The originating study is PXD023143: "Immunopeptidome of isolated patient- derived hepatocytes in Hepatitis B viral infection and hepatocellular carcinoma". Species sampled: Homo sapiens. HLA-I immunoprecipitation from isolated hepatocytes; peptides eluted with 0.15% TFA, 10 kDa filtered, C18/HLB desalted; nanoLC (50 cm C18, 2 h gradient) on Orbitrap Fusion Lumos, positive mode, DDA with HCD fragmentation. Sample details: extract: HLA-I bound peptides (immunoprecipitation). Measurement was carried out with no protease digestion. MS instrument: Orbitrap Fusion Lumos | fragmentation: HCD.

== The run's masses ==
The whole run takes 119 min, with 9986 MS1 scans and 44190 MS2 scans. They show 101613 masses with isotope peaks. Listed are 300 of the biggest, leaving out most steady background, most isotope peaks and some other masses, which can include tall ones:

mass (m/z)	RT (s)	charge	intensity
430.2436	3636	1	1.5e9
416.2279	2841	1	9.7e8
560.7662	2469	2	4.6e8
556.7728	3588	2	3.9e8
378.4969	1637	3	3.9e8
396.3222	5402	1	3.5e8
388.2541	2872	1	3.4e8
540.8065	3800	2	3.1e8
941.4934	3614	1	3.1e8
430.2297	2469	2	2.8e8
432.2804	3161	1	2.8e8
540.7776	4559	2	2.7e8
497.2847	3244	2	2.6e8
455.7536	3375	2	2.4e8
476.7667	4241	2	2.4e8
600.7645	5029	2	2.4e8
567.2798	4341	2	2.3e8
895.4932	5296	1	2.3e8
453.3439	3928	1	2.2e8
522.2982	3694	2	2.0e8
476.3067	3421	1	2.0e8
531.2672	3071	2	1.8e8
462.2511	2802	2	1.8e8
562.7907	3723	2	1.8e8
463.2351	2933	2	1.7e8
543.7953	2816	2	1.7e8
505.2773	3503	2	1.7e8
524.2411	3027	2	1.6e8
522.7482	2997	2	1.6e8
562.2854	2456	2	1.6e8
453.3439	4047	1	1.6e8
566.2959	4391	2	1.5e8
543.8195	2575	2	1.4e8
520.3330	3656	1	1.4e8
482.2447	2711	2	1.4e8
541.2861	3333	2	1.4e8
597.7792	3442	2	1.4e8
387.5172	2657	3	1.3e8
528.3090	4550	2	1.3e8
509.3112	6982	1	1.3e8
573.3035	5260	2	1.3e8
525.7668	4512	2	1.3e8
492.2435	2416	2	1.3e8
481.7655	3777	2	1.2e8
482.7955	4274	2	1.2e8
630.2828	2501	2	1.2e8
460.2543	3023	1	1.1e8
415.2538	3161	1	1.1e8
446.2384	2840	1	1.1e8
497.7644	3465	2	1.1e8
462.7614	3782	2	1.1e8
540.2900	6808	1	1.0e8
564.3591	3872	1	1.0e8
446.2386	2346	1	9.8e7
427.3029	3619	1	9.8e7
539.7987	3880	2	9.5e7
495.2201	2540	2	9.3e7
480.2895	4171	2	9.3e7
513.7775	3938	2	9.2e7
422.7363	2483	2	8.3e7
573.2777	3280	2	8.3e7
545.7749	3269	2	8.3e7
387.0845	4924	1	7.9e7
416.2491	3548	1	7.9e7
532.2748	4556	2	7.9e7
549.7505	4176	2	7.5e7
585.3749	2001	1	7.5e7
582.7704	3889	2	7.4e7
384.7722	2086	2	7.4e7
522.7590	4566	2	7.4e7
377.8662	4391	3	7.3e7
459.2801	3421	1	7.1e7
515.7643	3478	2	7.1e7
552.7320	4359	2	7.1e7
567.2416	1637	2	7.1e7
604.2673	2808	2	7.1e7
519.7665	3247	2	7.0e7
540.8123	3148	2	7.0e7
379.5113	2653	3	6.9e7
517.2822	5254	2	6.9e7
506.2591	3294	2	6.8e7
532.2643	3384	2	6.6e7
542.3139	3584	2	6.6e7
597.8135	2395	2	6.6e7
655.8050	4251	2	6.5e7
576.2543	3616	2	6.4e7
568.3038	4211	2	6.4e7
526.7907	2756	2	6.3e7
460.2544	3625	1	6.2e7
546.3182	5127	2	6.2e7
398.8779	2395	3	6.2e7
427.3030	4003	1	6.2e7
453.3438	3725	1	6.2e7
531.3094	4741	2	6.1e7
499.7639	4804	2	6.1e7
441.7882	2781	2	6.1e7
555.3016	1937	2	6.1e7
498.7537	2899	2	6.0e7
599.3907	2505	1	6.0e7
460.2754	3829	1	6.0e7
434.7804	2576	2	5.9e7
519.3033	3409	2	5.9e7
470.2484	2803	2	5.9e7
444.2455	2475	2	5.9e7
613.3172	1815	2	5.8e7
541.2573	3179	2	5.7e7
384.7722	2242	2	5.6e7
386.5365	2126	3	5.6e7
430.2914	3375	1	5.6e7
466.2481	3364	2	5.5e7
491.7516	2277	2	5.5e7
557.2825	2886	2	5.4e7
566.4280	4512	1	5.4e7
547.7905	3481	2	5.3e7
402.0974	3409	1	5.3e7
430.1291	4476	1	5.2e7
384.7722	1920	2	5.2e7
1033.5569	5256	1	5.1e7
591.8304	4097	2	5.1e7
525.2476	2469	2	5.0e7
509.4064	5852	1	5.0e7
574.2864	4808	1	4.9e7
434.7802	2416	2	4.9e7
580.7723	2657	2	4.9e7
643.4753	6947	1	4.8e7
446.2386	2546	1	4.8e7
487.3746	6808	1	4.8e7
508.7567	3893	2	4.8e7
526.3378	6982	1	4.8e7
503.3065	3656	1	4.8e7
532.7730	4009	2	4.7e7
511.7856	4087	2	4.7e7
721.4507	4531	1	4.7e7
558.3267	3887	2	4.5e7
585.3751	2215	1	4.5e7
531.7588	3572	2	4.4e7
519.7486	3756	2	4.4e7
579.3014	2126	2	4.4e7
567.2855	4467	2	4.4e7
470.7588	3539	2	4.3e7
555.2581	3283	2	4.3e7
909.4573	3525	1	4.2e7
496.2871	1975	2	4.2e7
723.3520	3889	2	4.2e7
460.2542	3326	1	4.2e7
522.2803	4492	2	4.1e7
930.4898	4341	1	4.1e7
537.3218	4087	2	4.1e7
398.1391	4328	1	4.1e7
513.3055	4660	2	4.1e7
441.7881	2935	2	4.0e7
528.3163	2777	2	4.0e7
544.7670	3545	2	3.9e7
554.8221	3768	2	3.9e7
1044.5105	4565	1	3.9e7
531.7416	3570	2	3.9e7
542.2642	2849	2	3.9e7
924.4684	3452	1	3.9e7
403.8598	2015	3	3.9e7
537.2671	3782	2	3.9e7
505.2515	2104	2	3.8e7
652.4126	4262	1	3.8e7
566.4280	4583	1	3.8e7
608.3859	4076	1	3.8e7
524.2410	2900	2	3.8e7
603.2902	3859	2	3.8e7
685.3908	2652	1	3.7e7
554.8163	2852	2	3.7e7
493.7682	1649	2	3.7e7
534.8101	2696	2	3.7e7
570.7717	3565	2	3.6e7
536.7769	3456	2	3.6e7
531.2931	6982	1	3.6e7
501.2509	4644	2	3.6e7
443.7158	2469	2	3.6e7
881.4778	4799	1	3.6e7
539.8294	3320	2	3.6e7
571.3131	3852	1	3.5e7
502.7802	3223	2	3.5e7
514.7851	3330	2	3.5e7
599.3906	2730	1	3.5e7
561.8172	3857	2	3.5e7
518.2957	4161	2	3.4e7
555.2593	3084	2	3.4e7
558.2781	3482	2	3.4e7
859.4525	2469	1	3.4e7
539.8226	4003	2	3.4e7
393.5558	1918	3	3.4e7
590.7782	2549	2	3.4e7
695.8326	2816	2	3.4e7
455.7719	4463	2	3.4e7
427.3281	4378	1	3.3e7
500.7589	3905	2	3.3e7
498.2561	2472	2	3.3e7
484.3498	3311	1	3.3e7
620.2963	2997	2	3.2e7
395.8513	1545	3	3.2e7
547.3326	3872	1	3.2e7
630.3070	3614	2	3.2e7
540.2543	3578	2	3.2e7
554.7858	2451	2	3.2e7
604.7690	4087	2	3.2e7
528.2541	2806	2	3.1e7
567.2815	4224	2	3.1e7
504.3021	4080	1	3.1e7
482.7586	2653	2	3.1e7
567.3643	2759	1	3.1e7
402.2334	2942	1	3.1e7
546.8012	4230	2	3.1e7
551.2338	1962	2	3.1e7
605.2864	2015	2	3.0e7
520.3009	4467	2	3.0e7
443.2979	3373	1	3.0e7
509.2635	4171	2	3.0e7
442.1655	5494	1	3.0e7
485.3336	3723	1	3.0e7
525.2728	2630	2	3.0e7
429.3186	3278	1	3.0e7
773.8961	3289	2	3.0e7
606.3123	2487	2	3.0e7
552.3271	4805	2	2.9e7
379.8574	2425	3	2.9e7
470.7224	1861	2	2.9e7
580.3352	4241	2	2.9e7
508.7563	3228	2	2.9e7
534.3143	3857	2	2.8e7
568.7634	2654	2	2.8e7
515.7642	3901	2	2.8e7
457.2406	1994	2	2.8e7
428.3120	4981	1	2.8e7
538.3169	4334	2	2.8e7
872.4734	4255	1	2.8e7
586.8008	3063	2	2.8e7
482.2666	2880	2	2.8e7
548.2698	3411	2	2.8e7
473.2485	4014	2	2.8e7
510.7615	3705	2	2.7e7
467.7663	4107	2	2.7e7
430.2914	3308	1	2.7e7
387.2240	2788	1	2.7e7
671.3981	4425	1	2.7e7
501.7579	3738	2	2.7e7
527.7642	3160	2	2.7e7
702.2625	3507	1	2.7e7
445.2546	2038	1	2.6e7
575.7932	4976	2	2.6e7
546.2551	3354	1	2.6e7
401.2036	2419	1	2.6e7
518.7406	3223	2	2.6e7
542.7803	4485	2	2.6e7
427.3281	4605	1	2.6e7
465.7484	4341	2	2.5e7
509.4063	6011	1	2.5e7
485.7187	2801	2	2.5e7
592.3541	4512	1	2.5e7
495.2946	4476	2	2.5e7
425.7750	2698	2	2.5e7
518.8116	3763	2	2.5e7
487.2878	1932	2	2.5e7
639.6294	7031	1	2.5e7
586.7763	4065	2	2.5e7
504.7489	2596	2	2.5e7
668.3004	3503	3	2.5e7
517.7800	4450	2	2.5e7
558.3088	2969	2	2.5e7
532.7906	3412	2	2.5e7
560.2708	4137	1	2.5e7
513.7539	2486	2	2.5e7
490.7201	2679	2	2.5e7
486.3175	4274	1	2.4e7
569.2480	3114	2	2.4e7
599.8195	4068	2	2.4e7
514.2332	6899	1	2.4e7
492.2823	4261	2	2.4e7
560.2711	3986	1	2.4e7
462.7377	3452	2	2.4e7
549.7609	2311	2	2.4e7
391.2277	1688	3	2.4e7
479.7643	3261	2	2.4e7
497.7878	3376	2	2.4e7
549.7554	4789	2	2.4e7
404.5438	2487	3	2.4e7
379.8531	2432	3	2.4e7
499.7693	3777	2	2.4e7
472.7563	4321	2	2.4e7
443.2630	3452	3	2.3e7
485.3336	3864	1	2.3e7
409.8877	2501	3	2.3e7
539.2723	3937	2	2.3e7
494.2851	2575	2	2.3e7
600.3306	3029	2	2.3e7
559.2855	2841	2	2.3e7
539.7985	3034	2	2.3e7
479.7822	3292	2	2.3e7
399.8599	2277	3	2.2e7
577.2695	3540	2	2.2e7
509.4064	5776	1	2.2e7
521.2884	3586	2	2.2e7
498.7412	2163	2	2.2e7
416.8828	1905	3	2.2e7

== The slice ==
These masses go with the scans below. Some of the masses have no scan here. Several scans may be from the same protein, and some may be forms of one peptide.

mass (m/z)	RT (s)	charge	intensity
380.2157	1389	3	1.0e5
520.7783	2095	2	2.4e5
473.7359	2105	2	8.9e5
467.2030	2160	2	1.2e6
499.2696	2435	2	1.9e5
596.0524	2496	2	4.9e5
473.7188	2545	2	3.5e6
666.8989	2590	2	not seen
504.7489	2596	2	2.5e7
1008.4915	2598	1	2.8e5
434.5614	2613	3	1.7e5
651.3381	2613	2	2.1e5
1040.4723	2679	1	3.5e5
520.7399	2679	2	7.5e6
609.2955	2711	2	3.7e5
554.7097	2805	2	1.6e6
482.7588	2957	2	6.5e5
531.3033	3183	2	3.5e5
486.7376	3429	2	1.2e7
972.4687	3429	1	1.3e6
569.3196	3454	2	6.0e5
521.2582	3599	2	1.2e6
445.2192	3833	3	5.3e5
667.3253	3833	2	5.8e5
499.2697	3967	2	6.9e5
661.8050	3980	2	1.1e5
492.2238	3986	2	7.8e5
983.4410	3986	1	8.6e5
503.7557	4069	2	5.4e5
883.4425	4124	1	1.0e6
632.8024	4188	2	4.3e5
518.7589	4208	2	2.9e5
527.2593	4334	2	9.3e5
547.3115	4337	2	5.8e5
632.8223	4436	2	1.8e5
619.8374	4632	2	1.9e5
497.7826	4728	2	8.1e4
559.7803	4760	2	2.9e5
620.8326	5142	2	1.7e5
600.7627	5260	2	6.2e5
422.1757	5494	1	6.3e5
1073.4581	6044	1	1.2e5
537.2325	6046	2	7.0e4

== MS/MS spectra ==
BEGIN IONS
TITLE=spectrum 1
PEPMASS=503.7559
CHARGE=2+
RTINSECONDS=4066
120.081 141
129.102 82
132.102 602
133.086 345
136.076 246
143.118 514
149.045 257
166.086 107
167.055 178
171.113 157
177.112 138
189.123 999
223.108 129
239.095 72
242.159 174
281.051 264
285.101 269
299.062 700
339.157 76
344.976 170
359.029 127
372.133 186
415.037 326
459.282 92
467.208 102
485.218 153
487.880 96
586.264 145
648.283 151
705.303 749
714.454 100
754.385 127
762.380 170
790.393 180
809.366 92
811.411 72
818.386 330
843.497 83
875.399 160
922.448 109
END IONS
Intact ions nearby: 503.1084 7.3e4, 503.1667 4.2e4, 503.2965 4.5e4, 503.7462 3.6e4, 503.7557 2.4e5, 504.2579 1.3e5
What each peak is:
y1 +L	132.102
y2 +G	189.123
b2 +M(+15.99)H	285.101
b3 +S	372.133
b4 +L	485.218
b5 +Y	648.283
b6 +G	705.303
b7 +L	818.386
y2-18	171.113
b4-18	467.208
b7-64	754.385
b8-64	811.411
a7	790.393
imm Y	136.076
Top hit: M(+15.99)HSLYGLGL
Estimated confidence: near certain
Runners-up: n/a
From: Protein Tob1 (TOB1, P50616)

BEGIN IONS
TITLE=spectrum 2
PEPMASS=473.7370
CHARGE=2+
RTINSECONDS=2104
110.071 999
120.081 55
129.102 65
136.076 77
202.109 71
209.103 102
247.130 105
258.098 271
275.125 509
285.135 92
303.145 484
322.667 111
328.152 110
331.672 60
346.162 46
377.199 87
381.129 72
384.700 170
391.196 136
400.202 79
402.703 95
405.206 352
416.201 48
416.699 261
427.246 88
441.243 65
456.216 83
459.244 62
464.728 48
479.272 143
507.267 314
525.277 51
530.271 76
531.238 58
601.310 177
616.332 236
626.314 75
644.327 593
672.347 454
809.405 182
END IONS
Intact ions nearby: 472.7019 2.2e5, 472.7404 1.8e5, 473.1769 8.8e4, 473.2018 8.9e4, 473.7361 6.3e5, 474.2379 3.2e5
What each peak is:
y2 +HF	303.145
y5 +GGL	530.271
y6 +A	601.310
y7 +A	672.347
y8 +H	809.405
y8^2	405.206
b2 +HH	275.125
b3 +A	346.162
b4^2 +A	209.103
b6 +GG	531.238
b7 +L	644.327
b7^2	322.667
b8^2 +H	391.196
y2-18	285.135
b3-18	328.152
b7-18	626.314
a2	247.130
a7	616.332
prec-18^2	464.728
imm H	110.071
imm F	120.081
Top hit: HHAAGGLHF
Estimated confidence: near certain
Runners-up: n/a
From: Transcription factor Maf (MAF, O75444)

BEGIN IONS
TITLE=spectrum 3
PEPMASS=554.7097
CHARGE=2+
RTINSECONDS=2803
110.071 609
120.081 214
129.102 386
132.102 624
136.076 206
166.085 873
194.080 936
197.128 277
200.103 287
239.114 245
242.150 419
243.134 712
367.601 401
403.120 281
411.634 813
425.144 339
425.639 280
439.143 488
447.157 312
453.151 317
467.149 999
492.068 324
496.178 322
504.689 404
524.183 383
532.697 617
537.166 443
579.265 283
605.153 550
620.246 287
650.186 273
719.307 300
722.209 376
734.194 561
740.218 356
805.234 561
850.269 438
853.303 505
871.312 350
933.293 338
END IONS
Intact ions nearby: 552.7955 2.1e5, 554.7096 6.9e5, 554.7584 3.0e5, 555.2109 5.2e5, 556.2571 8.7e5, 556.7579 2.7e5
What each peak is: nothing assigned
Top hit: no peptide assigned

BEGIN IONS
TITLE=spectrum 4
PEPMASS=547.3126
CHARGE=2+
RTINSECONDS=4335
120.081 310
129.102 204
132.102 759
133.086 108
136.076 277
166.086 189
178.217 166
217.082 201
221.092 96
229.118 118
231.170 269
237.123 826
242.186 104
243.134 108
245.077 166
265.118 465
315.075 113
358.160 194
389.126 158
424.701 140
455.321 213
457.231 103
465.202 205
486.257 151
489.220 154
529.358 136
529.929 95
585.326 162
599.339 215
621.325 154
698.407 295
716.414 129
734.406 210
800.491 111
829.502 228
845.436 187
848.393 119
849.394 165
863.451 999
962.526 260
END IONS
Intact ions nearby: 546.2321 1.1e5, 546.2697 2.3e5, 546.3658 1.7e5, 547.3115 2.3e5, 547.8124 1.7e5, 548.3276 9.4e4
What each peak is:
y1 +I	132.102
y2 +V	231.170
y6	716.414
y7 +L	829.502
b2 +TY	265.118
b5 +LKD	621.325
b6 +L	734.406
b7 +E	863.451
b8 +V	962.526
y6-18	698.407
b7-18	845.436
a2	237.123
internal DL	229.118
internal LK	242.186
internal LE	243.134
internal DLE	358.160
internal DLEV	457.231
internal KDLE	486.257
imm Y	136.076
Top hit: TYLKDLEVI
Estimated confidence: near certain
Runners-up: n/a
From: FERM, ARHGEF and pleckstrin domain-containing protein 1 (FARP1, Q9Y4F1) (or a close relative)

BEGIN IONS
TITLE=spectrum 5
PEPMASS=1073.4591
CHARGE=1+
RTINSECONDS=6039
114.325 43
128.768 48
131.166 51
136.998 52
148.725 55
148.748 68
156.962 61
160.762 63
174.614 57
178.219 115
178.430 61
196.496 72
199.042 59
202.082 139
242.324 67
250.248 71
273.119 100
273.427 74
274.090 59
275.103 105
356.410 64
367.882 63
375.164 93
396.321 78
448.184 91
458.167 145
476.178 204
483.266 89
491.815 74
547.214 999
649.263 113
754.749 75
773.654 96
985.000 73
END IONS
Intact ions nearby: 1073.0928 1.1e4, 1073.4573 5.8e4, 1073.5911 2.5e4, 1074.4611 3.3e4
What each peak is:
b2 +(-17.03)-QY	275.103
b4 +SN	476.178
b5 +A	547.214
b4-18	458.167
a4	448.184
internal SNA	273.119
Top hit: (-17.03)-QYSNAFDVF
Estimated confidence: very likely
Runners-up: n/a
From: Protein Tob1 (TOB1, P50616)

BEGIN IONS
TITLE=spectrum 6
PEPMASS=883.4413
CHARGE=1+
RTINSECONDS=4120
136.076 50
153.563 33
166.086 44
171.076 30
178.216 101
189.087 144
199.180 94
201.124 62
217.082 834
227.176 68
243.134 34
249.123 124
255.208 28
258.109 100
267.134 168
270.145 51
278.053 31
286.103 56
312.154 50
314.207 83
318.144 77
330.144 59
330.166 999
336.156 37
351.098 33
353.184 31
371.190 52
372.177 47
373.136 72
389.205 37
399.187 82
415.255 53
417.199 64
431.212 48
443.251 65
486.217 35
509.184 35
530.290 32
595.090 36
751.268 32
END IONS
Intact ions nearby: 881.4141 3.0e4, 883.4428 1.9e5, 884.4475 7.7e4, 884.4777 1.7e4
What each peak is:
y1 +F	166.086
y2 +T	267.134
b2 +SE	217.082
b3 +L	330.166
b4 +I	443.251
y2-18	249.123
y3-18	336.156
a2	189.087
a4	415.255
internal LI-28	199.180
internal IS	201.124
internal LI	227.176
internal EL	243.134
internal LIS	314.207
internal ISST	389.205
Top hit: SELISSTF
Estimated confidence: very likely
Runners-up: n/a
From: Rho-related GTP-binding protein Rho6 (RND1, Q92730)

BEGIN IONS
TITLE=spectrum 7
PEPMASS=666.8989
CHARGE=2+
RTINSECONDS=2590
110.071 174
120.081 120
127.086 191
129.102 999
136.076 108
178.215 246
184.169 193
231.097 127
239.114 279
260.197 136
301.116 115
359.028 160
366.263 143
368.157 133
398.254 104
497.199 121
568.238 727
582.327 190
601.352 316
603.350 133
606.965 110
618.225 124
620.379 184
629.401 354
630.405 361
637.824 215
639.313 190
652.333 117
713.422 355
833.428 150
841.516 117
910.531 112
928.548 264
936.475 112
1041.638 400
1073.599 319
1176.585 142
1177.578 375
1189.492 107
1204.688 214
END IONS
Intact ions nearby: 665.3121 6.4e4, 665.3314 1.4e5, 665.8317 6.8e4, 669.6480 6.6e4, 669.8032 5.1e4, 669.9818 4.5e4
What each peak is:
y2 +KL	260.197
y6	713.422
y7 +K	841.516
y8 +S	928.548
y9 +I	1041.638
y10 +Y	1204.688
b5	620.379
b9	1073.599
b10^2 +K	601.352
y8-18	910.531
b5-17	603.350
internal PENLK	582.327
imm Y	136.076
Top hit: KYISKPENLKL
Estimated confidence: near certain
Runners-up: n/a
From: Calcium-binding protein 39 (CAB39, Q9Y376) (or a close relative)

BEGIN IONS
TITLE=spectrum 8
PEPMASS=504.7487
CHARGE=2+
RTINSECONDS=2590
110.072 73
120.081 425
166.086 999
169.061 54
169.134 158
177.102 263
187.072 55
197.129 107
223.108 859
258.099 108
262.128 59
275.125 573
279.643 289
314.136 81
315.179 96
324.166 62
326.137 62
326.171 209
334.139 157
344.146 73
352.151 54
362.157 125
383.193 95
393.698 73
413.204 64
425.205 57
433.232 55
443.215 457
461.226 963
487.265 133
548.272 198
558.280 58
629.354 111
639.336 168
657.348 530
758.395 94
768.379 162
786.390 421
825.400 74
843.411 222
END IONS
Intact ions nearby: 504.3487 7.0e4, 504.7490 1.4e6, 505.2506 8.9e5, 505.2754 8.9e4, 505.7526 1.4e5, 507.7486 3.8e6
What each peak is:
y1 +F	166.086
y2 +G	223.108
y3 +E	352.151
y5 +PV	548.272
b2 +HH	275.125
b3 +S	362.157
b4 +V	461.226
b5 +P	558.280
b5^2	279.643
b6 +V	657.348
b7 +E	786.390
b7^2	393.698
b8 +G	843.411
y3-18	334.139
b3-18	344.146
b4-18	443.215
b6-18	639.336
b7-18	768.379
b8-18	825.400
b8-18^2	413.204
a4	433.232
a6	629.354
a7	758.395
internal EG-18	169.061
internal VP-28	169.134
internal EG	187.072
internal VP	197.129
internal HSV	324.166
internal PVE	326.171
internal PVEG	383.193
imm H	110.072
imm F	120.081
Top hit: HHSVPVEGF
Estimated confidence: near certain
Runners-up: n/a
From: HLA class II histocompatibility antigen, DM alpha chain (HLA-DMA, P28067)

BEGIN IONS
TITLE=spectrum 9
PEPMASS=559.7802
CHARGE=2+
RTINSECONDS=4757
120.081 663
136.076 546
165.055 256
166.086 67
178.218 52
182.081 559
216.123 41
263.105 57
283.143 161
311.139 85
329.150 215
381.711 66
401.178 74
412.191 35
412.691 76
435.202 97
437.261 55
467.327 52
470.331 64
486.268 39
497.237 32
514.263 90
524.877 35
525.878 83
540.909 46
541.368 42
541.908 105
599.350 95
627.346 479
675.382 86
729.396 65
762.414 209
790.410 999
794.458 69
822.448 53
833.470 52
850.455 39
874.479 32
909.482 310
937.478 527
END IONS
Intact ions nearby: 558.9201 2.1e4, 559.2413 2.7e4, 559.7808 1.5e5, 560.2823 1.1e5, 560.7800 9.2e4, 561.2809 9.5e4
What each peak is:
y1 +Y	182.081
y2 +F	329.150
y6	874.479
b3 +DER	401.178
b4 +L	514.263
b5 +I	627.346
b6 +Y	790.410
b7 +F	937.478
y2-18	311.139
b4-17	497.237
a4	486.268
a5	599.350
a6	762.414
a7	909.482
imm F	120.081
imm Y	136.076
Top hit: DERLIYFY
Estimated confidence: near certain
Runners-up: n/a
From: Vascular endothelial growth factor receptor 3 (FLT4, P35916)

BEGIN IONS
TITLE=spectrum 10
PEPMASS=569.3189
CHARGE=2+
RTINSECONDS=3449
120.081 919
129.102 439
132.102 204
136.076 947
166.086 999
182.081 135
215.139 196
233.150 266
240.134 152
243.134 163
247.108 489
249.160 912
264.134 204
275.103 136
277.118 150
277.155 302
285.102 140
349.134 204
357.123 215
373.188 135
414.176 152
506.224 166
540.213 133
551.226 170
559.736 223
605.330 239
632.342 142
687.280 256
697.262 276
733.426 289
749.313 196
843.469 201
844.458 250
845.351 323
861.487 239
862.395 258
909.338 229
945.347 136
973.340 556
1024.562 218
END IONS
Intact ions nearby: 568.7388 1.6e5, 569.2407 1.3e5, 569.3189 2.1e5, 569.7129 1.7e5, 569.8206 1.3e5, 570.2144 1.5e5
What each peak is:
y1 +L	132.102
y2 +T	233.150
y5 +PFQ	605.330
y6 +K	733.426
y7 +Q	861.487
b2 +IY	277.155
y2-18	215.139
y7-18	843.469
y7-17	844.458
a2	249.160
internal PFQ	373.188
imm F	120.081
imm Y	136.076
Top hit: IYQKPFQTL
Estimated confidence: near certain
Runners-up: n/a
From: Atlastin-2 (ATL2, Q8NHH9)

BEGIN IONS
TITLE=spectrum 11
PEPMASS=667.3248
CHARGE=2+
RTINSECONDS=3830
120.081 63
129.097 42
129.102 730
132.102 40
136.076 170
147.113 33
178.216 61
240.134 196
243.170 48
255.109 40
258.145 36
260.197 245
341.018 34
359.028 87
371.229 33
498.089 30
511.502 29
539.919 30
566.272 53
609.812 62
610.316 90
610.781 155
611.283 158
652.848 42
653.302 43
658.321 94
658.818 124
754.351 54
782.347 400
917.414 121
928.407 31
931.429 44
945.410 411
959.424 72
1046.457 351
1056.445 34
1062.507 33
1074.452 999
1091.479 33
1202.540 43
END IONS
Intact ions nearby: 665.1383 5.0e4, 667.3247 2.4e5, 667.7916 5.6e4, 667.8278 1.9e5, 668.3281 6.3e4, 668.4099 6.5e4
What each peak is:
y1 +L	132.102
y2 +K	260.197
y8	1062.507
y9^2 +R	609.812
b4	566.272
b5 +S	653.302
b6 +E	782.347
b7 +Y	945.410
b8 +E	1074.452
b9 +K	1202.540
y2-17	243.170
y3-18	371.229
b2-17	255.109
b8-18	1056.445
a6	754.351
a7	917.414
a8	1046.457
prec-18^2	658.321
internal EK-18	240.134
internal EK	258.145
imm F	120.081
imm Y	136.076
y9^2 M+1	610.316
prec-18^2 M+1	658.818
Top hit: DRFFSEYEKL
Estimated confidence: near certain
Runners-up: n/a
From: Calcium-binding protein 39 (CAB39, Q9Y376)

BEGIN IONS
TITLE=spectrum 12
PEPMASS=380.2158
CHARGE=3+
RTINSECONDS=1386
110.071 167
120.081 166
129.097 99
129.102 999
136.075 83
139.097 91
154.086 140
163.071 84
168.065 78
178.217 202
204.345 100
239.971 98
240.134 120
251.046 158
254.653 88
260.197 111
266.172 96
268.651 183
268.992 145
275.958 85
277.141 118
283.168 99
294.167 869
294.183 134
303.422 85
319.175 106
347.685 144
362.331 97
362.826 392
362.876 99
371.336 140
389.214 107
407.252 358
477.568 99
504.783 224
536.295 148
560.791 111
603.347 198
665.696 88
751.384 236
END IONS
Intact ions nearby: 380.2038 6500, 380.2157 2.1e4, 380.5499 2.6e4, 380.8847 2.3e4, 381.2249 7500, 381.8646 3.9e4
What each peak is:
y2 +KI	260.197
y6	603.347
b2 +RH	294.167
b3 +L	407.252
b4 +E	536.295
b4^2	268.651
b5^2 +T	319.175
b6^2 +G	347.685
b7 +G	751.384
b2-17	277.141
a2	266.172
imm H	110.071
Top hit: RHLETGGQKI
Estimated confidence: near certain
Runners-up: n/a
From: Golgi-specific brefeldin A-resistance guanine nucleotide exchange factor 1 (GBF1, Q92538)

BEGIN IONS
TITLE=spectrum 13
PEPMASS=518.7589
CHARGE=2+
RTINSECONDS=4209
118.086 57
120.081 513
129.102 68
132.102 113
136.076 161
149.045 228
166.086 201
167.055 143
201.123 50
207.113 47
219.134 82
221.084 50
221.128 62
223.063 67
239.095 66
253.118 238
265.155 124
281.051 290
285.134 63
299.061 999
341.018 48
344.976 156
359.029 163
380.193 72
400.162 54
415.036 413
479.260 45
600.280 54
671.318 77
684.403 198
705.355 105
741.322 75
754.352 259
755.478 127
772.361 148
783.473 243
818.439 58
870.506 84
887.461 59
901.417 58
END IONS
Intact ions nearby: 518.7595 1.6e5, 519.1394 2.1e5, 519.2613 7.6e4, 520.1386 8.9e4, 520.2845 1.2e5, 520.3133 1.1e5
What each peak is:
y1 +V	118.086
y2 +F	265.155
b2 +FH	285.134
b3 +D	400.162
b5 +SL	600.280
b6 +A	671.318
b7 +T	772.361
b7-18	754.352
b8-18	901.417
imm F	120.081
Top hit: FHDSLATFV
Estimated confidence: near certain
Runners-up: n/a
From: Mediator of RNA polymerase II transcription subunit 12 (MED12, Q93074)

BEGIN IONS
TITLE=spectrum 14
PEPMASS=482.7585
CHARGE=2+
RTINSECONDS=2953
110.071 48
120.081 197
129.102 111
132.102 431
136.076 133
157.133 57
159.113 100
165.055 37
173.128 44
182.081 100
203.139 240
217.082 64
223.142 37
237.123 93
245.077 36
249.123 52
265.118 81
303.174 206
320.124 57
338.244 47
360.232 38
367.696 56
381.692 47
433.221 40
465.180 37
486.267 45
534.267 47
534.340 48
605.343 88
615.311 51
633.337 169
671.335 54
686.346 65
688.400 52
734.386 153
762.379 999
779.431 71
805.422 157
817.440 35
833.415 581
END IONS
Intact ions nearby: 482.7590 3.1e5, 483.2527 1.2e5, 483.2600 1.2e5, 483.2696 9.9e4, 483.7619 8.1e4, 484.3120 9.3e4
What each peak is:
y1 +L	132.102
y2 +A	203.139
y6	688.400
y7 +E	817.440
b3 +FER	433.221
b4 +T	534.267
b5 +V	633.337
b6 +E	762.379
b6^2	381.692
b7 +A	833.415
a2	249.123
a5	605.343
a6	734.386
a7	805.422
internal ERTV	486.267
imm F	120.081
Top hit: FERTVEAL
Estimated confidence: near certain
Runners-up: n/a
From: Solute carrier family 25 member 3 (SLC25A3, Q00325)

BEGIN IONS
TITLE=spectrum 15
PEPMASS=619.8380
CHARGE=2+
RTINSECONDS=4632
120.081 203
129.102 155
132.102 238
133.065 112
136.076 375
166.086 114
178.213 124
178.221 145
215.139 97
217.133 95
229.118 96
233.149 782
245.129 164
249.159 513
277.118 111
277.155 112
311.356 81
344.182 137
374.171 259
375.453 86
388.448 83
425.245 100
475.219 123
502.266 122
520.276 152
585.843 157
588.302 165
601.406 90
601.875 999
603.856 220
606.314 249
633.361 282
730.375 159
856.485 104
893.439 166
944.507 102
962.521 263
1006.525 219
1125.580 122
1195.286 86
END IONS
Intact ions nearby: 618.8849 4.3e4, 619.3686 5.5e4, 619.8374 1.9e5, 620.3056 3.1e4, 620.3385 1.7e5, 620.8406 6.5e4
What each peak is:
y1 +L	132.102
y2 +T	233.149
y5 +PFE	606.314
y8 +KDL	962.521
y9 +Y	1125.580
b2 +IY	277.155
b4 +KD	520.276
b5 +L	633.361
b8 +PFE	1006.525
y2-18	215.139
y3-18	344.182
y5-18	588.302
y8-18	944.507
b4-18	502.266
a2	249.159
internal PF-28	217.133
internal DL	229.118
internal PF	245.129
internal FE	277.118
internal PFE	374.171
internal PFET	475.219
imm F	120.081
imm Y	136.076
Top hit: IYKDLPFETL
Estimated confidence: near certain
Runners-up: n/a
From: Large ribosomal subunit protein mL39 (MRPL39, Q9NYK5)

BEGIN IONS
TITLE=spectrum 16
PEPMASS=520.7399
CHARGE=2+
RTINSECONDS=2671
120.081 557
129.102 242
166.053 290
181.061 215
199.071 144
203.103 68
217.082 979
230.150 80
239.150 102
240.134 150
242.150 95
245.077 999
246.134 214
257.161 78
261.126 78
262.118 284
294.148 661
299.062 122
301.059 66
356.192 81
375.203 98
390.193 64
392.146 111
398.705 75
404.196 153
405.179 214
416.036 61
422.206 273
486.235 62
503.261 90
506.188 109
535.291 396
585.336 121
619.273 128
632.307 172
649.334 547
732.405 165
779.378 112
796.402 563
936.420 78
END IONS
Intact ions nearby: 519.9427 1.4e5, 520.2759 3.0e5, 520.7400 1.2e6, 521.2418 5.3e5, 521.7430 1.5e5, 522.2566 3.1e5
What each peak is:
y1 +M(+15.99)	166.053
y2 +K	294.148
y3 +Q	422.206
y4 +L	535.291
y5 +N	649.334
y6 +F	796.402
y6^2	398.705
b2 +DE	245.077
b3 +F	392.146
b4 +N	506.188
b5 +L	619.273
y2-64	230.150
y3-18	404.196
y3-17	405.179
y5-64	585.336
y5-17	632.307
y6-64	732.405
y6-17	779.378
y6-17^2	390.193
a2	217.082
internal LQ	242.150
internal QK	257.161
internal FN	262.118
internal NLQ	356.192
internal FNL	375.203
internal FNLQ	503.261
imm F	120.081
Top hit: DEFNLQKM(+15.99)
Estimated confidence: near certain
Runners-up: n/a
From: ER membrane protein complex subunit 1 (EMC1, Q8N766)

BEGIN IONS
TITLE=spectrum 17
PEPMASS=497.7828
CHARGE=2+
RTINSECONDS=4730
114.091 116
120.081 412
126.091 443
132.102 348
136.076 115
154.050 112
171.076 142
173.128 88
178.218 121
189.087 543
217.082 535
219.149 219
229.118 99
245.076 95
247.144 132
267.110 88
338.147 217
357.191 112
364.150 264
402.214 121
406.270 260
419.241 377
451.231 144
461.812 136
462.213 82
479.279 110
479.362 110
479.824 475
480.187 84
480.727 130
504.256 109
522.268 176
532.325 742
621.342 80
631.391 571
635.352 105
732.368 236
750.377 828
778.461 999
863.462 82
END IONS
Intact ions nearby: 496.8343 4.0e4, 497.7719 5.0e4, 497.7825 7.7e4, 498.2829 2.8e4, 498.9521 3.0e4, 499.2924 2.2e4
What each peak is:
y1 +L	132.102
b2 +EH	267.110
b3 +A	338.147
b4 +L	451.231
b5 +A	522.268
b6 +L	635.352
b7 +D	750.377
b8 +I	863.462
y1-18	114.091
b5-18	504.256
b7-18	732.368
Top hit: EHALALDIL
Estimated confidence: near certain
Runners-up: n/a
From: General transcription factor IIE subunit 1 (GTF2E1, P29083)
Probably co-isolated: SEFVLPRF (2+, m/z 497.77): b2 217.082, b3 364.150, y3 419.241, y4 532.325, y5 631.391, y6 778.461

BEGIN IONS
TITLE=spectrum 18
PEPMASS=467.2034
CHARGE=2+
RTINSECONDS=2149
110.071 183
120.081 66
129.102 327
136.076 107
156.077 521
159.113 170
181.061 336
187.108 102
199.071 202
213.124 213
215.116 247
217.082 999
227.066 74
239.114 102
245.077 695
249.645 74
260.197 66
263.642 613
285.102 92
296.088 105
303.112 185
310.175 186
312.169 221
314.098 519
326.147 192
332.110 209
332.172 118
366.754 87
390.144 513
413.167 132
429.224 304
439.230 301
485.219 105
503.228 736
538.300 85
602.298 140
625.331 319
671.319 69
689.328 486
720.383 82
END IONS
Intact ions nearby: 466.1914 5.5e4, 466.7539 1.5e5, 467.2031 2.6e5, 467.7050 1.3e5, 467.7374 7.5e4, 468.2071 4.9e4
What each peak is:
y1 +H	156.077
y2 +M(+15.99)	303.112
y3 +S	390.144
y4 +L	503.228
y5 +V	602.298
y6 +S	689.328
b2 +DE	245.077
b3 +S	332.110
y2-64	239.114
y2-18	285.102
y3-64	326.147
y4-64	439.230
y4-18	485.219
y5-64	538.300
y6-64	625.331
y6-18	671.319
b2-18	227.066
b3-18	314.098
b4-18	413.167
a2	217.082
internal SV-28	159.113
internal SV	187.108
imm H	110.071
Top hit: DESVLSM(+15.99)H
Estimated confidence: near certain
Runners-up: n/a
From: Bifunctional epoxide hydrolase 2 (EPHX2, P34913)

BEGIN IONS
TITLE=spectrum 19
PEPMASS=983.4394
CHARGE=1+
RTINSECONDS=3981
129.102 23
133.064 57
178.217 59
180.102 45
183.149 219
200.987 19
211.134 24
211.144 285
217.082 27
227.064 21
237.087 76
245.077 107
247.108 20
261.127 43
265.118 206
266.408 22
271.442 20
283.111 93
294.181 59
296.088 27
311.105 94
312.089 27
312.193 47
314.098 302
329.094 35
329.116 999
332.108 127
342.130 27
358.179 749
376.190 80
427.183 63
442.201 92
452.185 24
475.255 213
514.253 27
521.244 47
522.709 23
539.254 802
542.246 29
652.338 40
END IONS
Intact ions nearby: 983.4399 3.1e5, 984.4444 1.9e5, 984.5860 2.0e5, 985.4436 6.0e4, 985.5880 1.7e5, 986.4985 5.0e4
What each peak is:
y2 +M(+15.99)Y	329.116
y3 +I	442.201
y4 +P	539.254
y5 +I	652.338
b2 +DE	245.077
b3 +S	332.108
b5 +IP	542.246
y2-64	265.118
y2-18	311.105
y4-64	475.255
y4-18	521.244
b4-18	427.183
a2	217.082
a5	514.253
internal IP-28	183.149
internal IP	211.144
internal IM(+15.99)	261.127
internal PIM(+15.99)	358.179
Top hit: DESIPIM(+15.99)Y
Estimated confidence: near certain
Runners-up: n/a
From: ZZ-type zinc finger-containing protein 3 (ZZZ3, Q8IYH5)

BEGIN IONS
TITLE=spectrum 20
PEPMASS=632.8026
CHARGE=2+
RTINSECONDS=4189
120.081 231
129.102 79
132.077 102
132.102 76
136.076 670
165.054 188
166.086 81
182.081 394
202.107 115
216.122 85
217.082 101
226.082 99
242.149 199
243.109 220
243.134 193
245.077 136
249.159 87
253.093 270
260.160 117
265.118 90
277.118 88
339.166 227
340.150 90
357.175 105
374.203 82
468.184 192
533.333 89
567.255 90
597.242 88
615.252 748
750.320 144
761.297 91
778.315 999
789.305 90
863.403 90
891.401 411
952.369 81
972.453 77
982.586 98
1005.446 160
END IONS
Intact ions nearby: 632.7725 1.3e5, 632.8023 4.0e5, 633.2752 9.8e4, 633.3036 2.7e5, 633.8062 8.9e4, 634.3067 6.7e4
What each peak is:
y1 +L	132.102
y2 +Q	260.160
y3 +N	374.203
b2 +DH	253.093
b4 +SQ	468.184
b5 +F	615.252
b6 +Y	778.315
b7 +L	891.401
b8 +N	1005.446
b9^2 +Q	567.255
y2-18	242.149
y2-17	243.134
y3-17	357.175
b5-18	597.242
a6	750.320
a7	863.403
internal NQ	243.109
imm F	120.081
imm Y	136.076
Top hit: DHSQFYLNQL
Estimated confidence: near certain
Runners-up: n/a
From: Phosphatidylinositol 3-kinase C2 domain-containing subunit gamma (PIK3C2G, O75747)

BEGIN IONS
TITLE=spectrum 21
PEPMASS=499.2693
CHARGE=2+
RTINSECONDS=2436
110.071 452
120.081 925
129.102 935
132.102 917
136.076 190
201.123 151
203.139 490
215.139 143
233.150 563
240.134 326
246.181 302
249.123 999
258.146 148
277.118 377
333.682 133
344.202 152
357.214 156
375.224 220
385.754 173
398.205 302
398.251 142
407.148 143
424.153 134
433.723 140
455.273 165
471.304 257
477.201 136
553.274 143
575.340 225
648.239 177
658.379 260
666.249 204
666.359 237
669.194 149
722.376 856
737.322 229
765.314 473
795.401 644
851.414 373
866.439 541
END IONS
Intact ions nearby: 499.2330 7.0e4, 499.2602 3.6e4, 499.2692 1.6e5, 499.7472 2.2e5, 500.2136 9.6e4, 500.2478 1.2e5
What each peak is:
y1 +L	132.102
y2 +A	203.139
b5	553.274
b6 +L	666.359
b6^2	333.682
b7 +E	795.401
b7^2	398.205
b8 +A	866.439
b8^2	433.723
imm H	110.071
Top hit: KHSEALEAL
Estimated confidence: near certain
Runners-up: n/a
From: FERM, ARHGEF and pleckstrin domain-containing protein 1 (FARP1, Q9Y4F1)

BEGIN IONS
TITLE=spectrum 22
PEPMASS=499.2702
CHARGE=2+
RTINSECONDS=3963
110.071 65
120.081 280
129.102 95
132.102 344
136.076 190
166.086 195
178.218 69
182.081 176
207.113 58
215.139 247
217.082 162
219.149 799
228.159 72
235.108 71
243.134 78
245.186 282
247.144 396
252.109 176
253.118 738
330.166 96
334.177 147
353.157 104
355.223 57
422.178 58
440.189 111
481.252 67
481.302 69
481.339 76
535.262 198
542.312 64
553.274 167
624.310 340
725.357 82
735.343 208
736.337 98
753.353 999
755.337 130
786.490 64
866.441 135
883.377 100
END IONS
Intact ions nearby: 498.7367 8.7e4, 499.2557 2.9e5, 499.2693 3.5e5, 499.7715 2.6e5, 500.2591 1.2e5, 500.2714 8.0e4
What each peak is:
y1 +I	132.102
y2 +L	245.186
b2 +NH	252.109
b3 +T	353.157
b4 +S	440.189
b5 +I	553.274
b6 +A	624.310
b7 +E	753.353
b8 +L	866.441
b4-18	422.178
b5-18	535.262
b7-18	735.343
a7	725.357
internal EL-28	215.139
internal EL	243.134
imm H	110.071
Top hit: NHTSIAELI
Estimated confidence: near certain
Runners-up: n/a
From: Vacuolar protein sorting-associated protein 33A (VPS33A, Q96AX1)

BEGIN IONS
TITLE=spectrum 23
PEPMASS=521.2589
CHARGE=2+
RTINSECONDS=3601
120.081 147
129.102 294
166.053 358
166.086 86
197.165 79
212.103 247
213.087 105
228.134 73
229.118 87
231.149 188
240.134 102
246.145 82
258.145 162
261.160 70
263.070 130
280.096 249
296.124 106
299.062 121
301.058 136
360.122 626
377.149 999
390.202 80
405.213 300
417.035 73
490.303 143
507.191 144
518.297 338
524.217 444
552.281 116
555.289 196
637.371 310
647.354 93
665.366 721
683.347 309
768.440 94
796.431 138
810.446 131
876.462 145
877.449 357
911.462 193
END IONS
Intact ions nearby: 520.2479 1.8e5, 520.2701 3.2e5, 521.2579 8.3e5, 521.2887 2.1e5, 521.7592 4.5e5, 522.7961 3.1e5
What each peak is:
y1 +M(+15.99)	166.053
y2 +N	280.096
y3 +P	377.149
y4 +F	524.217
b2 +KE	258.145
b3 +F	405.213
b4 +I	518.297
b5 +F	665.366
b7 +PN	876.462
y2-17	263.070
y3-17	360.122
y4-17	507.191
b2-18	240.134
b5-18	647.354
a4	490.303
a5	637.371
internal PN	212.103
internal FI	261.160
internal EFI	390.202
imm F	120.081
Top hit: KEFIFPNM(+15.99)
Estimated confidence: near certain
Runners-up: n/a
From: Protein Tob1 (TOB1, P50616)

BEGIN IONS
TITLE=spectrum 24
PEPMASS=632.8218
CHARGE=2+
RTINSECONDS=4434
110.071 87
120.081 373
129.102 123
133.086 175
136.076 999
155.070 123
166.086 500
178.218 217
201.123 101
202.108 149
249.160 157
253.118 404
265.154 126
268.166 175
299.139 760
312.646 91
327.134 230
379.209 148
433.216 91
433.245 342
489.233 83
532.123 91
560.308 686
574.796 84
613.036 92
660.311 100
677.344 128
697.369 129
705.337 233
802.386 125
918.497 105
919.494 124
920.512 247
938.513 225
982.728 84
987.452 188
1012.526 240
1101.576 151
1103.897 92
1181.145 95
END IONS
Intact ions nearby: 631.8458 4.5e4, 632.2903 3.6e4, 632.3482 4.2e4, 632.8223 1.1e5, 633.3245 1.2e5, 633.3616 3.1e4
What each peak is:
y1 +F	166.086
y2 +S	253.118
y5 +PPI	560.308
y6 +H	697.369
y8 +LQ	938.513
y9 +Y	1101.576
b2 +YY	327.134
b5 +LQH	705.337
b6 +P	802.386
b8 +PI	1012.526
y8-18	920.512
a2	299.139
a5	677.344
internal IS	201.123
internal LQH	379.209
imm H	110.071
imm F	120.081
imm Y	136.076
Top hit: YYLQHPPISF
Estimated confidence: near certain
Runners-up: n/a
From: Active breakpoint cluster region-related protein (ABR, Q12979)

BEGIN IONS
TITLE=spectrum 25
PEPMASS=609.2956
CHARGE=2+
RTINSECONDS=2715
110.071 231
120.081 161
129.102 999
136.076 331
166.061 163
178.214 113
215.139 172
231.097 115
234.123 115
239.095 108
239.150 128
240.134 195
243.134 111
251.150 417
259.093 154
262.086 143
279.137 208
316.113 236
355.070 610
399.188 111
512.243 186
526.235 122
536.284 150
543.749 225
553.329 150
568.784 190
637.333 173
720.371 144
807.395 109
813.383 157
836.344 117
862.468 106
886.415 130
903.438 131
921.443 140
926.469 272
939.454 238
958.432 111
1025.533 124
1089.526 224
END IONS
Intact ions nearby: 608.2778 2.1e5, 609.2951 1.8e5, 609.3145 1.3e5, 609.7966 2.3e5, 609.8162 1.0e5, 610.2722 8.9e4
What each peak is:
y2 +M(+15.99)L	279.137
b2 +IH	251.150
b5 +GDL	536.284
b6 +T	637.333
b9 +TSN	939.454
b10^2 +M(+15.99)	543.749
y2-64	215.139
y9-64	903.438
b7-18	720.371
b8-18	807.395
b9-18	921.443
imm H	110.071
Top hit: IHGDLTTSNM(+15.99)L
Estimated confidence: near certain
Runners-up: n/a
From: EKC/KEOPS complex subunit TP53RK (TP53RK, Q96S44)

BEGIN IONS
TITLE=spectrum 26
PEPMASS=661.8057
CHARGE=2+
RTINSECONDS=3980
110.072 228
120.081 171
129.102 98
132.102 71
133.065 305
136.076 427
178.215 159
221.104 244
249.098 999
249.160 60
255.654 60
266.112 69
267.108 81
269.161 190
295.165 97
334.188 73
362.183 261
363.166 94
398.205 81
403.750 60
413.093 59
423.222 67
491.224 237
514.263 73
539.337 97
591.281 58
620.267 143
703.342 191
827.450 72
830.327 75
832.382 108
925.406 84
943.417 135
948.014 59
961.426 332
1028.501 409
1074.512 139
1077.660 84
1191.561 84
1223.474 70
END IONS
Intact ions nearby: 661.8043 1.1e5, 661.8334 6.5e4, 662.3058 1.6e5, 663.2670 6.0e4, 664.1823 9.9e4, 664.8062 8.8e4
What each peak is:
y1 +L	132.102
y2 +H	269.161
y3 +E	398.205
y6 +SFA	703.342
y7 +E	832.382
y8 +E	961.426
y9 +I	1074.512
b2 +(-17.03)-QH	249.098
b3 +I	362.183
b4 +E	491.224
b5 +E	620.267
b8 +SFA	925.406
y8-18	943.417
a2	221.104
a3	334.188
internal EH	267.108
imm H	110.072
imm F	120.081
Top hit: (-17.03)-QHIEESFAEHL
Estimated confidence: near certain
Runners-up: n/a
From: SWI/SNF-related matrix-associated actin-dependent regulator of chromatin subfamily A member 2 (SMARCA2, P51531)

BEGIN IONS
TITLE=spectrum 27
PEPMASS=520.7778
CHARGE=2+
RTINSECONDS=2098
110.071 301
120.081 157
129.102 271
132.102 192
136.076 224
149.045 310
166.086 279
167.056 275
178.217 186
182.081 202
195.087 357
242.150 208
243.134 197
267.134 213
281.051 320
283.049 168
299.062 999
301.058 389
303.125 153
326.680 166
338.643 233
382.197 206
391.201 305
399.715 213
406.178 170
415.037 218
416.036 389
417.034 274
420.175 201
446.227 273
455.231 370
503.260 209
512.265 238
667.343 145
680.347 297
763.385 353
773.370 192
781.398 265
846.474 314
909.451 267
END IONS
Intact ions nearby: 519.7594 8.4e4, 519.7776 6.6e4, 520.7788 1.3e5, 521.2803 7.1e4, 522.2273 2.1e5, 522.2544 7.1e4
What each peak is:
y1 +I	132.102
y7	846.474
b2 +GH	195.087
b6	680.347
b7 +T	781.398
b7^2	391.201
b8 +Q	909.451
b8^2	455.231
y2-18	242.150
y2-17	243.134
b7-18	763.385
b7-18^2	382.197
b8-18^2	446.227
prec-17^2	512.265
imm H	110.071
Top hit: GHERSITQI
Estimated confidence: near certain
Runners-up: n/a
From: Eukaryotic translation initiation factor 3 subunit I (EIF3I, Q13347)

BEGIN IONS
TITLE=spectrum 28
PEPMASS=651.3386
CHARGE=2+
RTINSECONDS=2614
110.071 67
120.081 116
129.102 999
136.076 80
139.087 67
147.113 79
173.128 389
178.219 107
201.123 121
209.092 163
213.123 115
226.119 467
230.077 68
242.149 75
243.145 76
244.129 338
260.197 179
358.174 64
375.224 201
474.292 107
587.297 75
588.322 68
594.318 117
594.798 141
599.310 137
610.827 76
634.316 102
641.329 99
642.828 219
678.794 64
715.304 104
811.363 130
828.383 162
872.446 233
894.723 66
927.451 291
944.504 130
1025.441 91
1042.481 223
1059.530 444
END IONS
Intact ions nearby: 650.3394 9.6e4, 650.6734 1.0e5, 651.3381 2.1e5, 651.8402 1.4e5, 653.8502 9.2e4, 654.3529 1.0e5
What each peak is:
y2 +KI	260.197
y3 +D	375.224
y4 +V	474.292
y8	944.504
y9 +D	1059.530
y10^2 +K	594.318
b2 +NK	243.145
b3 +D	358.174
b6 +NNE	715.304
b7 +I	828.383
b8 +V	927.451
b9 +D	1042.481
b2-17	226.119
b7-17	811.363
b9-17	1025.441
prec-17^2	642.828
internal DN	230.077
internal KD	244.129
Top hit: NKDNNEIVDKI
Estimated confidence: near certain
Runners-up: n/a
From: Active breakpoint cluster region-related protein (ABR, Q12979)

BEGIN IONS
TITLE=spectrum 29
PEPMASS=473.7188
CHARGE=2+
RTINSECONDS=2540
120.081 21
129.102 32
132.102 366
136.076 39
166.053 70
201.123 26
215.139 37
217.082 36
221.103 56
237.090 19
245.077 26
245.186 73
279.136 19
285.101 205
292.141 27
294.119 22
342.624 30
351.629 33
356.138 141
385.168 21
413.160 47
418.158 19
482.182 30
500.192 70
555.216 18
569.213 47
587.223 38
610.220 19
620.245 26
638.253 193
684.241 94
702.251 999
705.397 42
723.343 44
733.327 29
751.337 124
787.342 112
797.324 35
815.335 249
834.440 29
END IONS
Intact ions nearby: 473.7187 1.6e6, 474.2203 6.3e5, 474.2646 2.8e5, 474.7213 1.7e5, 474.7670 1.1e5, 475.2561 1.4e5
What each peak is:
y1 +L	132.102
y2 +L	245.186
b2 +M(+15.99)H	285.101
b3 +A	356.138
b4 +G	413.160
b5 +S	500.192
b6 +S	587.223
b6^2	294.119
b7 +D	702.251
b7^2	351.629
b8 +L	815.335
b2-64	221.103
b3-64	292.141
b5-18	482.182
b6-18	569.213
b7-64	638.253
b7-18	684.241
b7-18^2	342.624
b8-64	751.337
b8-18	797.324
a4	385.168
a8	787.342
Top hit: M(+15.99)HAGSSDLL
Estimated confidence: near certain
Runners-up: n/a
From: Golgi-specific brefeldin A-resistance guanine nucleotide exchange factor 1 (GBF1, Q92538)

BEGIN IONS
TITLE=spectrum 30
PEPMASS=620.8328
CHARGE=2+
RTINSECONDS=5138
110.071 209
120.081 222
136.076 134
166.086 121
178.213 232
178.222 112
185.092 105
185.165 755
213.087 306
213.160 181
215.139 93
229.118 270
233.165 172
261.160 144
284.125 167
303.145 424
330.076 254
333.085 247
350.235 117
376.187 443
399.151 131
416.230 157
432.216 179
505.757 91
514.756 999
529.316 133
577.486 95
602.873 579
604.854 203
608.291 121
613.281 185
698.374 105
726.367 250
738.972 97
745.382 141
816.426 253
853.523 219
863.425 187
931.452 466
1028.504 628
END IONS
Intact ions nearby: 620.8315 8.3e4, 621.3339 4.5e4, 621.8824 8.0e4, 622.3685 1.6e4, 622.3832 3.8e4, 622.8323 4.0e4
What each peak is:
y1 +F	166.086
y2 +H	303.145
y3 +L	416.230
y4 +L	529.316
y6 +DT	745.382
y7 +A	816.426
y8 +D	931.452
y9 +P	1028.504
y9^2	514.756
b2 +VL	213.160
a2	185.165
internal PD-28	185.092
internal PD	213.087
internal TL	215.139
internal PDA	284.125
internal PDAD	399.151
internal PDADTL	613.281
imm H	110.071
imm F	120.081
Top hit: VLPDADTLLHF
Estimated confidence: near certain
Runners-up: n/a
From: Adenomatous polyposis coli protein (APC, P25054)

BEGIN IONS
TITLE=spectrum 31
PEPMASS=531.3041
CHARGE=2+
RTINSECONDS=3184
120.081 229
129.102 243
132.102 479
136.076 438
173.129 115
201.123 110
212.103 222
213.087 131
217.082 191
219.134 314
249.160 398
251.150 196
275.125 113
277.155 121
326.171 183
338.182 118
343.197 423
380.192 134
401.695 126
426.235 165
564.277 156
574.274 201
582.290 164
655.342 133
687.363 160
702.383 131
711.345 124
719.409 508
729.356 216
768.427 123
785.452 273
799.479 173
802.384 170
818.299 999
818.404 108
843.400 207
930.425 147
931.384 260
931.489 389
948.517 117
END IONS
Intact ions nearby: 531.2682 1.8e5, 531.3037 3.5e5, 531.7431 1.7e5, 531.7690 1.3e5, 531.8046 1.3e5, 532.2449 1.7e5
What each peak is:
y1 +L	132.102
y3 +PN	343.197
y7	785.452
y8 +Y	948.517
b2 +LY	277.155
b6	719.409
y3-17	326.171
y7-17	768.427
y8-17	931.489
b6-17	702.383
a2	249.160
imm Y	136.076
Top hit: LYKSLNPNL
Estimated confidence: near certain
Runners-up: n/a
From: ER membrane protein complex subunit 1 (EMC1, Q8N766)

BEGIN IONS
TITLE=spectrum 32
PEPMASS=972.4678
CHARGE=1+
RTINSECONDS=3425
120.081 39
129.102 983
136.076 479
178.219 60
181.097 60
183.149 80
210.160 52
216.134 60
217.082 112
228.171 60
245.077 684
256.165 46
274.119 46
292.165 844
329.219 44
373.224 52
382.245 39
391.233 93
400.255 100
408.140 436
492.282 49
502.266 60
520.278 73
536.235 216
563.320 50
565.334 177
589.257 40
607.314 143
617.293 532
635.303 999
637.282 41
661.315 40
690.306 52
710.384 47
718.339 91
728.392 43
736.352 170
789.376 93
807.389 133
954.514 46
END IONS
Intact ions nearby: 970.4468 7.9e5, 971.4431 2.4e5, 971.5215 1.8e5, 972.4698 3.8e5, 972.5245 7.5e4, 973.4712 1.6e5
What each peak is:
y5	565.334
y6 +Y	728.392
b2 +DE	245.077
b3 +Y	408.140
b4 +K	536.235
b5 +V	635.303
b6 +T	736.352
b7 +A	807.389
y6-18	710.384
b5-18	617.293
b6-18	718.339
b7-18	789.376
a2	217.082
internal KV	228.171
internal YK	292.165
internal KVT	329.219
internal YKV	391.233
internal KVTA	400.255
internal YKVT	492.282
internal EYKV	520.278
imm F	120.081
imm Y	136.076
Top hit: DEYKVTAF
Estimated confidence: near certain
Runners-up: n/a
From: ER membrane protein complex subunit 1 (EMC1, Q8N766)

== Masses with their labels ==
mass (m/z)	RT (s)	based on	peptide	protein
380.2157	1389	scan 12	RHLETGGQKI	GBF1
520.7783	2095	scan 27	GHERSITQI	EIF3I
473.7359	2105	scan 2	HHAAGGLHF	MAF
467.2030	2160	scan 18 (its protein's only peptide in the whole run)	DESVLSM(+15.99)H	EPHX2 (rests on one peptide)
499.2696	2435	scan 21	KHSEALEAL	FARP1
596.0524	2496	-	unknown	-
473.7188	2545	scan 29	M(+15.99)HAGSSDLL	GBF1
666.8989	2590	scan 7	KYISKPENLKL	CAB39 (or a close relative)
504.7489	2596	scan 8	HHSVPVEGF	HLA-DMA
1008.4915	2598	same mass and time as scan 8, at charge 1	HHSVPVEGF	HLA-DMA
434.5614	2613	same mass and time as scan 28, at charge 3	NKDNNEIVDKI	ABR
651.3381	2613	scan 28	NKDNNEIVDKI	ABR
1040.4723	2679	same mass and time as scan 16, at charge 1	DEFNLQKM(+15.99)	EMC1
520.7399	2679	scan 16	DEFNLQKM(+15.99)	EMC1
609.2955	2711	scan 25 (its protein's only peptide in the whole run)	IHGDLTTSNM(+15.99)L	TP53RK (rests on one peptide)
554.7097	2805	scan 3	unknown	-
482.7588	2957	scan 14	FERTVEAL	SLC25A3
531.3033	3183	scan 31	LYKSLNPNL	EMC1
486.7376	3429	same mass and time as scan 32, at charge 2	DEYKVTAF	EMC1
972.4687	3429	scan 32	DEYKVTAF	EMC1
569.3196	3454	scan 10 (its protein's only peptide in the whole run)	IYQKPFQTL	ATL2 (rests on one peptide)
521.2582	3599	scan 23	KEFIFPNM(+15.99)	TOB1
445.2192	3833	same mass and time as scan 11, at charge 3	DRFFSEYEKL	CAB39
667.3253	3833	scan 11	DRFFSEYEKL	CAB39
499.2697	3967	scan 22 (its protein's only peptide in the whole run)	NHTSIAELI	VPS33A (rests on one peptide)
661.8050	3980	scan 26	(-17.03)-QHIEESFAEHL	SMARCA2
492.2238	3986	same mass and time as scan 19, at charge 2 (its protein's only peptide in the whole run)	DESIPIM(+15.99)Y	ZZZ3 (rests on one peptide)
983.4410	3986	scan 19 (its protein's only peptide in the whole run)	DESIPIM(+15.99)Y	ZZZ3 (rests on one peptide)
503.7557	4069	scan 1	M(+15.99)HSLYGLGL	TOB1
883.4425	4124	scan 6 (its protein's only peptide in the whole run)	SELISSTF	RND1 (rests on one peptide)
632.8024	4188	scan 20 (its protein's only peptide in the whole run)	DHSQFYLNQL	PIK3C2G (rests on one peptide)
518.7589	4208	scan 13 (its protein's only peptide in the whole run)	FHDSLATFV	MED12 (rests on one peptide)
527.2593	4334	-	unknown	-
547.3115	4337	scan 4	TYLKDLEVI	FARP1 (or a close relative)
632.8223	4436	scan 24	YYLQHPPISF	ABR
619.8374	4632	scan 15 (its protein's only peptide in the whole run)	IYKDLPFETL	MRPL39 (rests on one peptide)
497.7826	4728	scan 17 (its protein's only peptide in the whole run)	EHALALDIL	GTF2E1 (rests on one peptide)
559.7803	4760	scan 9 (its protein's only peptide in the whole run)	DERLIYFY	FLT4 (rests on one peptide)
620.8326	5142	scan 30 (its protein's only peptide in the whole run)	VLPDADTLLHF	APC (rests on one peptide)
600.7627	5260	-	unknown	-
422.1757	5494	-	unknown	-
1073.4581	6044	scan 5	(-17.03)-QYSNAFDVF	TOB1
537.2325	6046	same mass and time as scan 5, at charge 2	(-17.03)-QYSNAFDVF	TOB1

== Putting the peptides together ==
- Scans 1, 5 and 23: 3 peptides of Protein Tob1 (TOB1, P50616). These scans cover residues 226-234, 272-279 and 302-310 of its 345 residues.
- Scans 4 and 21: 2 peptides of FERM, ARHGEF and pleckstrin domain-containing protein 1 (FARP1, Q9Y4F1). These scans cover residues 554-562 and 643-651 of its 1045 residues. 1 of the peptides could also come from a close relative.
- Scans 7 and 11: 2 peptides of Calcium-binding protein 39 (CAB39, Q9Y376). These scans cover residues 208-217 and 248-258 of its 341 residues. 1 of the peptides could also come from a close relative.
- Scans 12 and 29: 2 peptides of Golgi-specific brefeldin A-resistance guanine nucleotide exchange factor 1 (GBF1, Q92538). These scans cover residues 1522-1531 and 1656-1664 of its 1860 residues.
- Scans 16, 31 and 32: 3 peptides of ER membrane protein complex subunit 1 (EMC1, Q8N766). These scans cover residues 528-535, 645-652 and 732-740 of its 993 residues.
- Scans 24 and 28: 2 peptides of Active breakpoint cluster region-related protein (ABR, Q12979). These scans cover residues 580-590 and 836-845 of its 859 residues.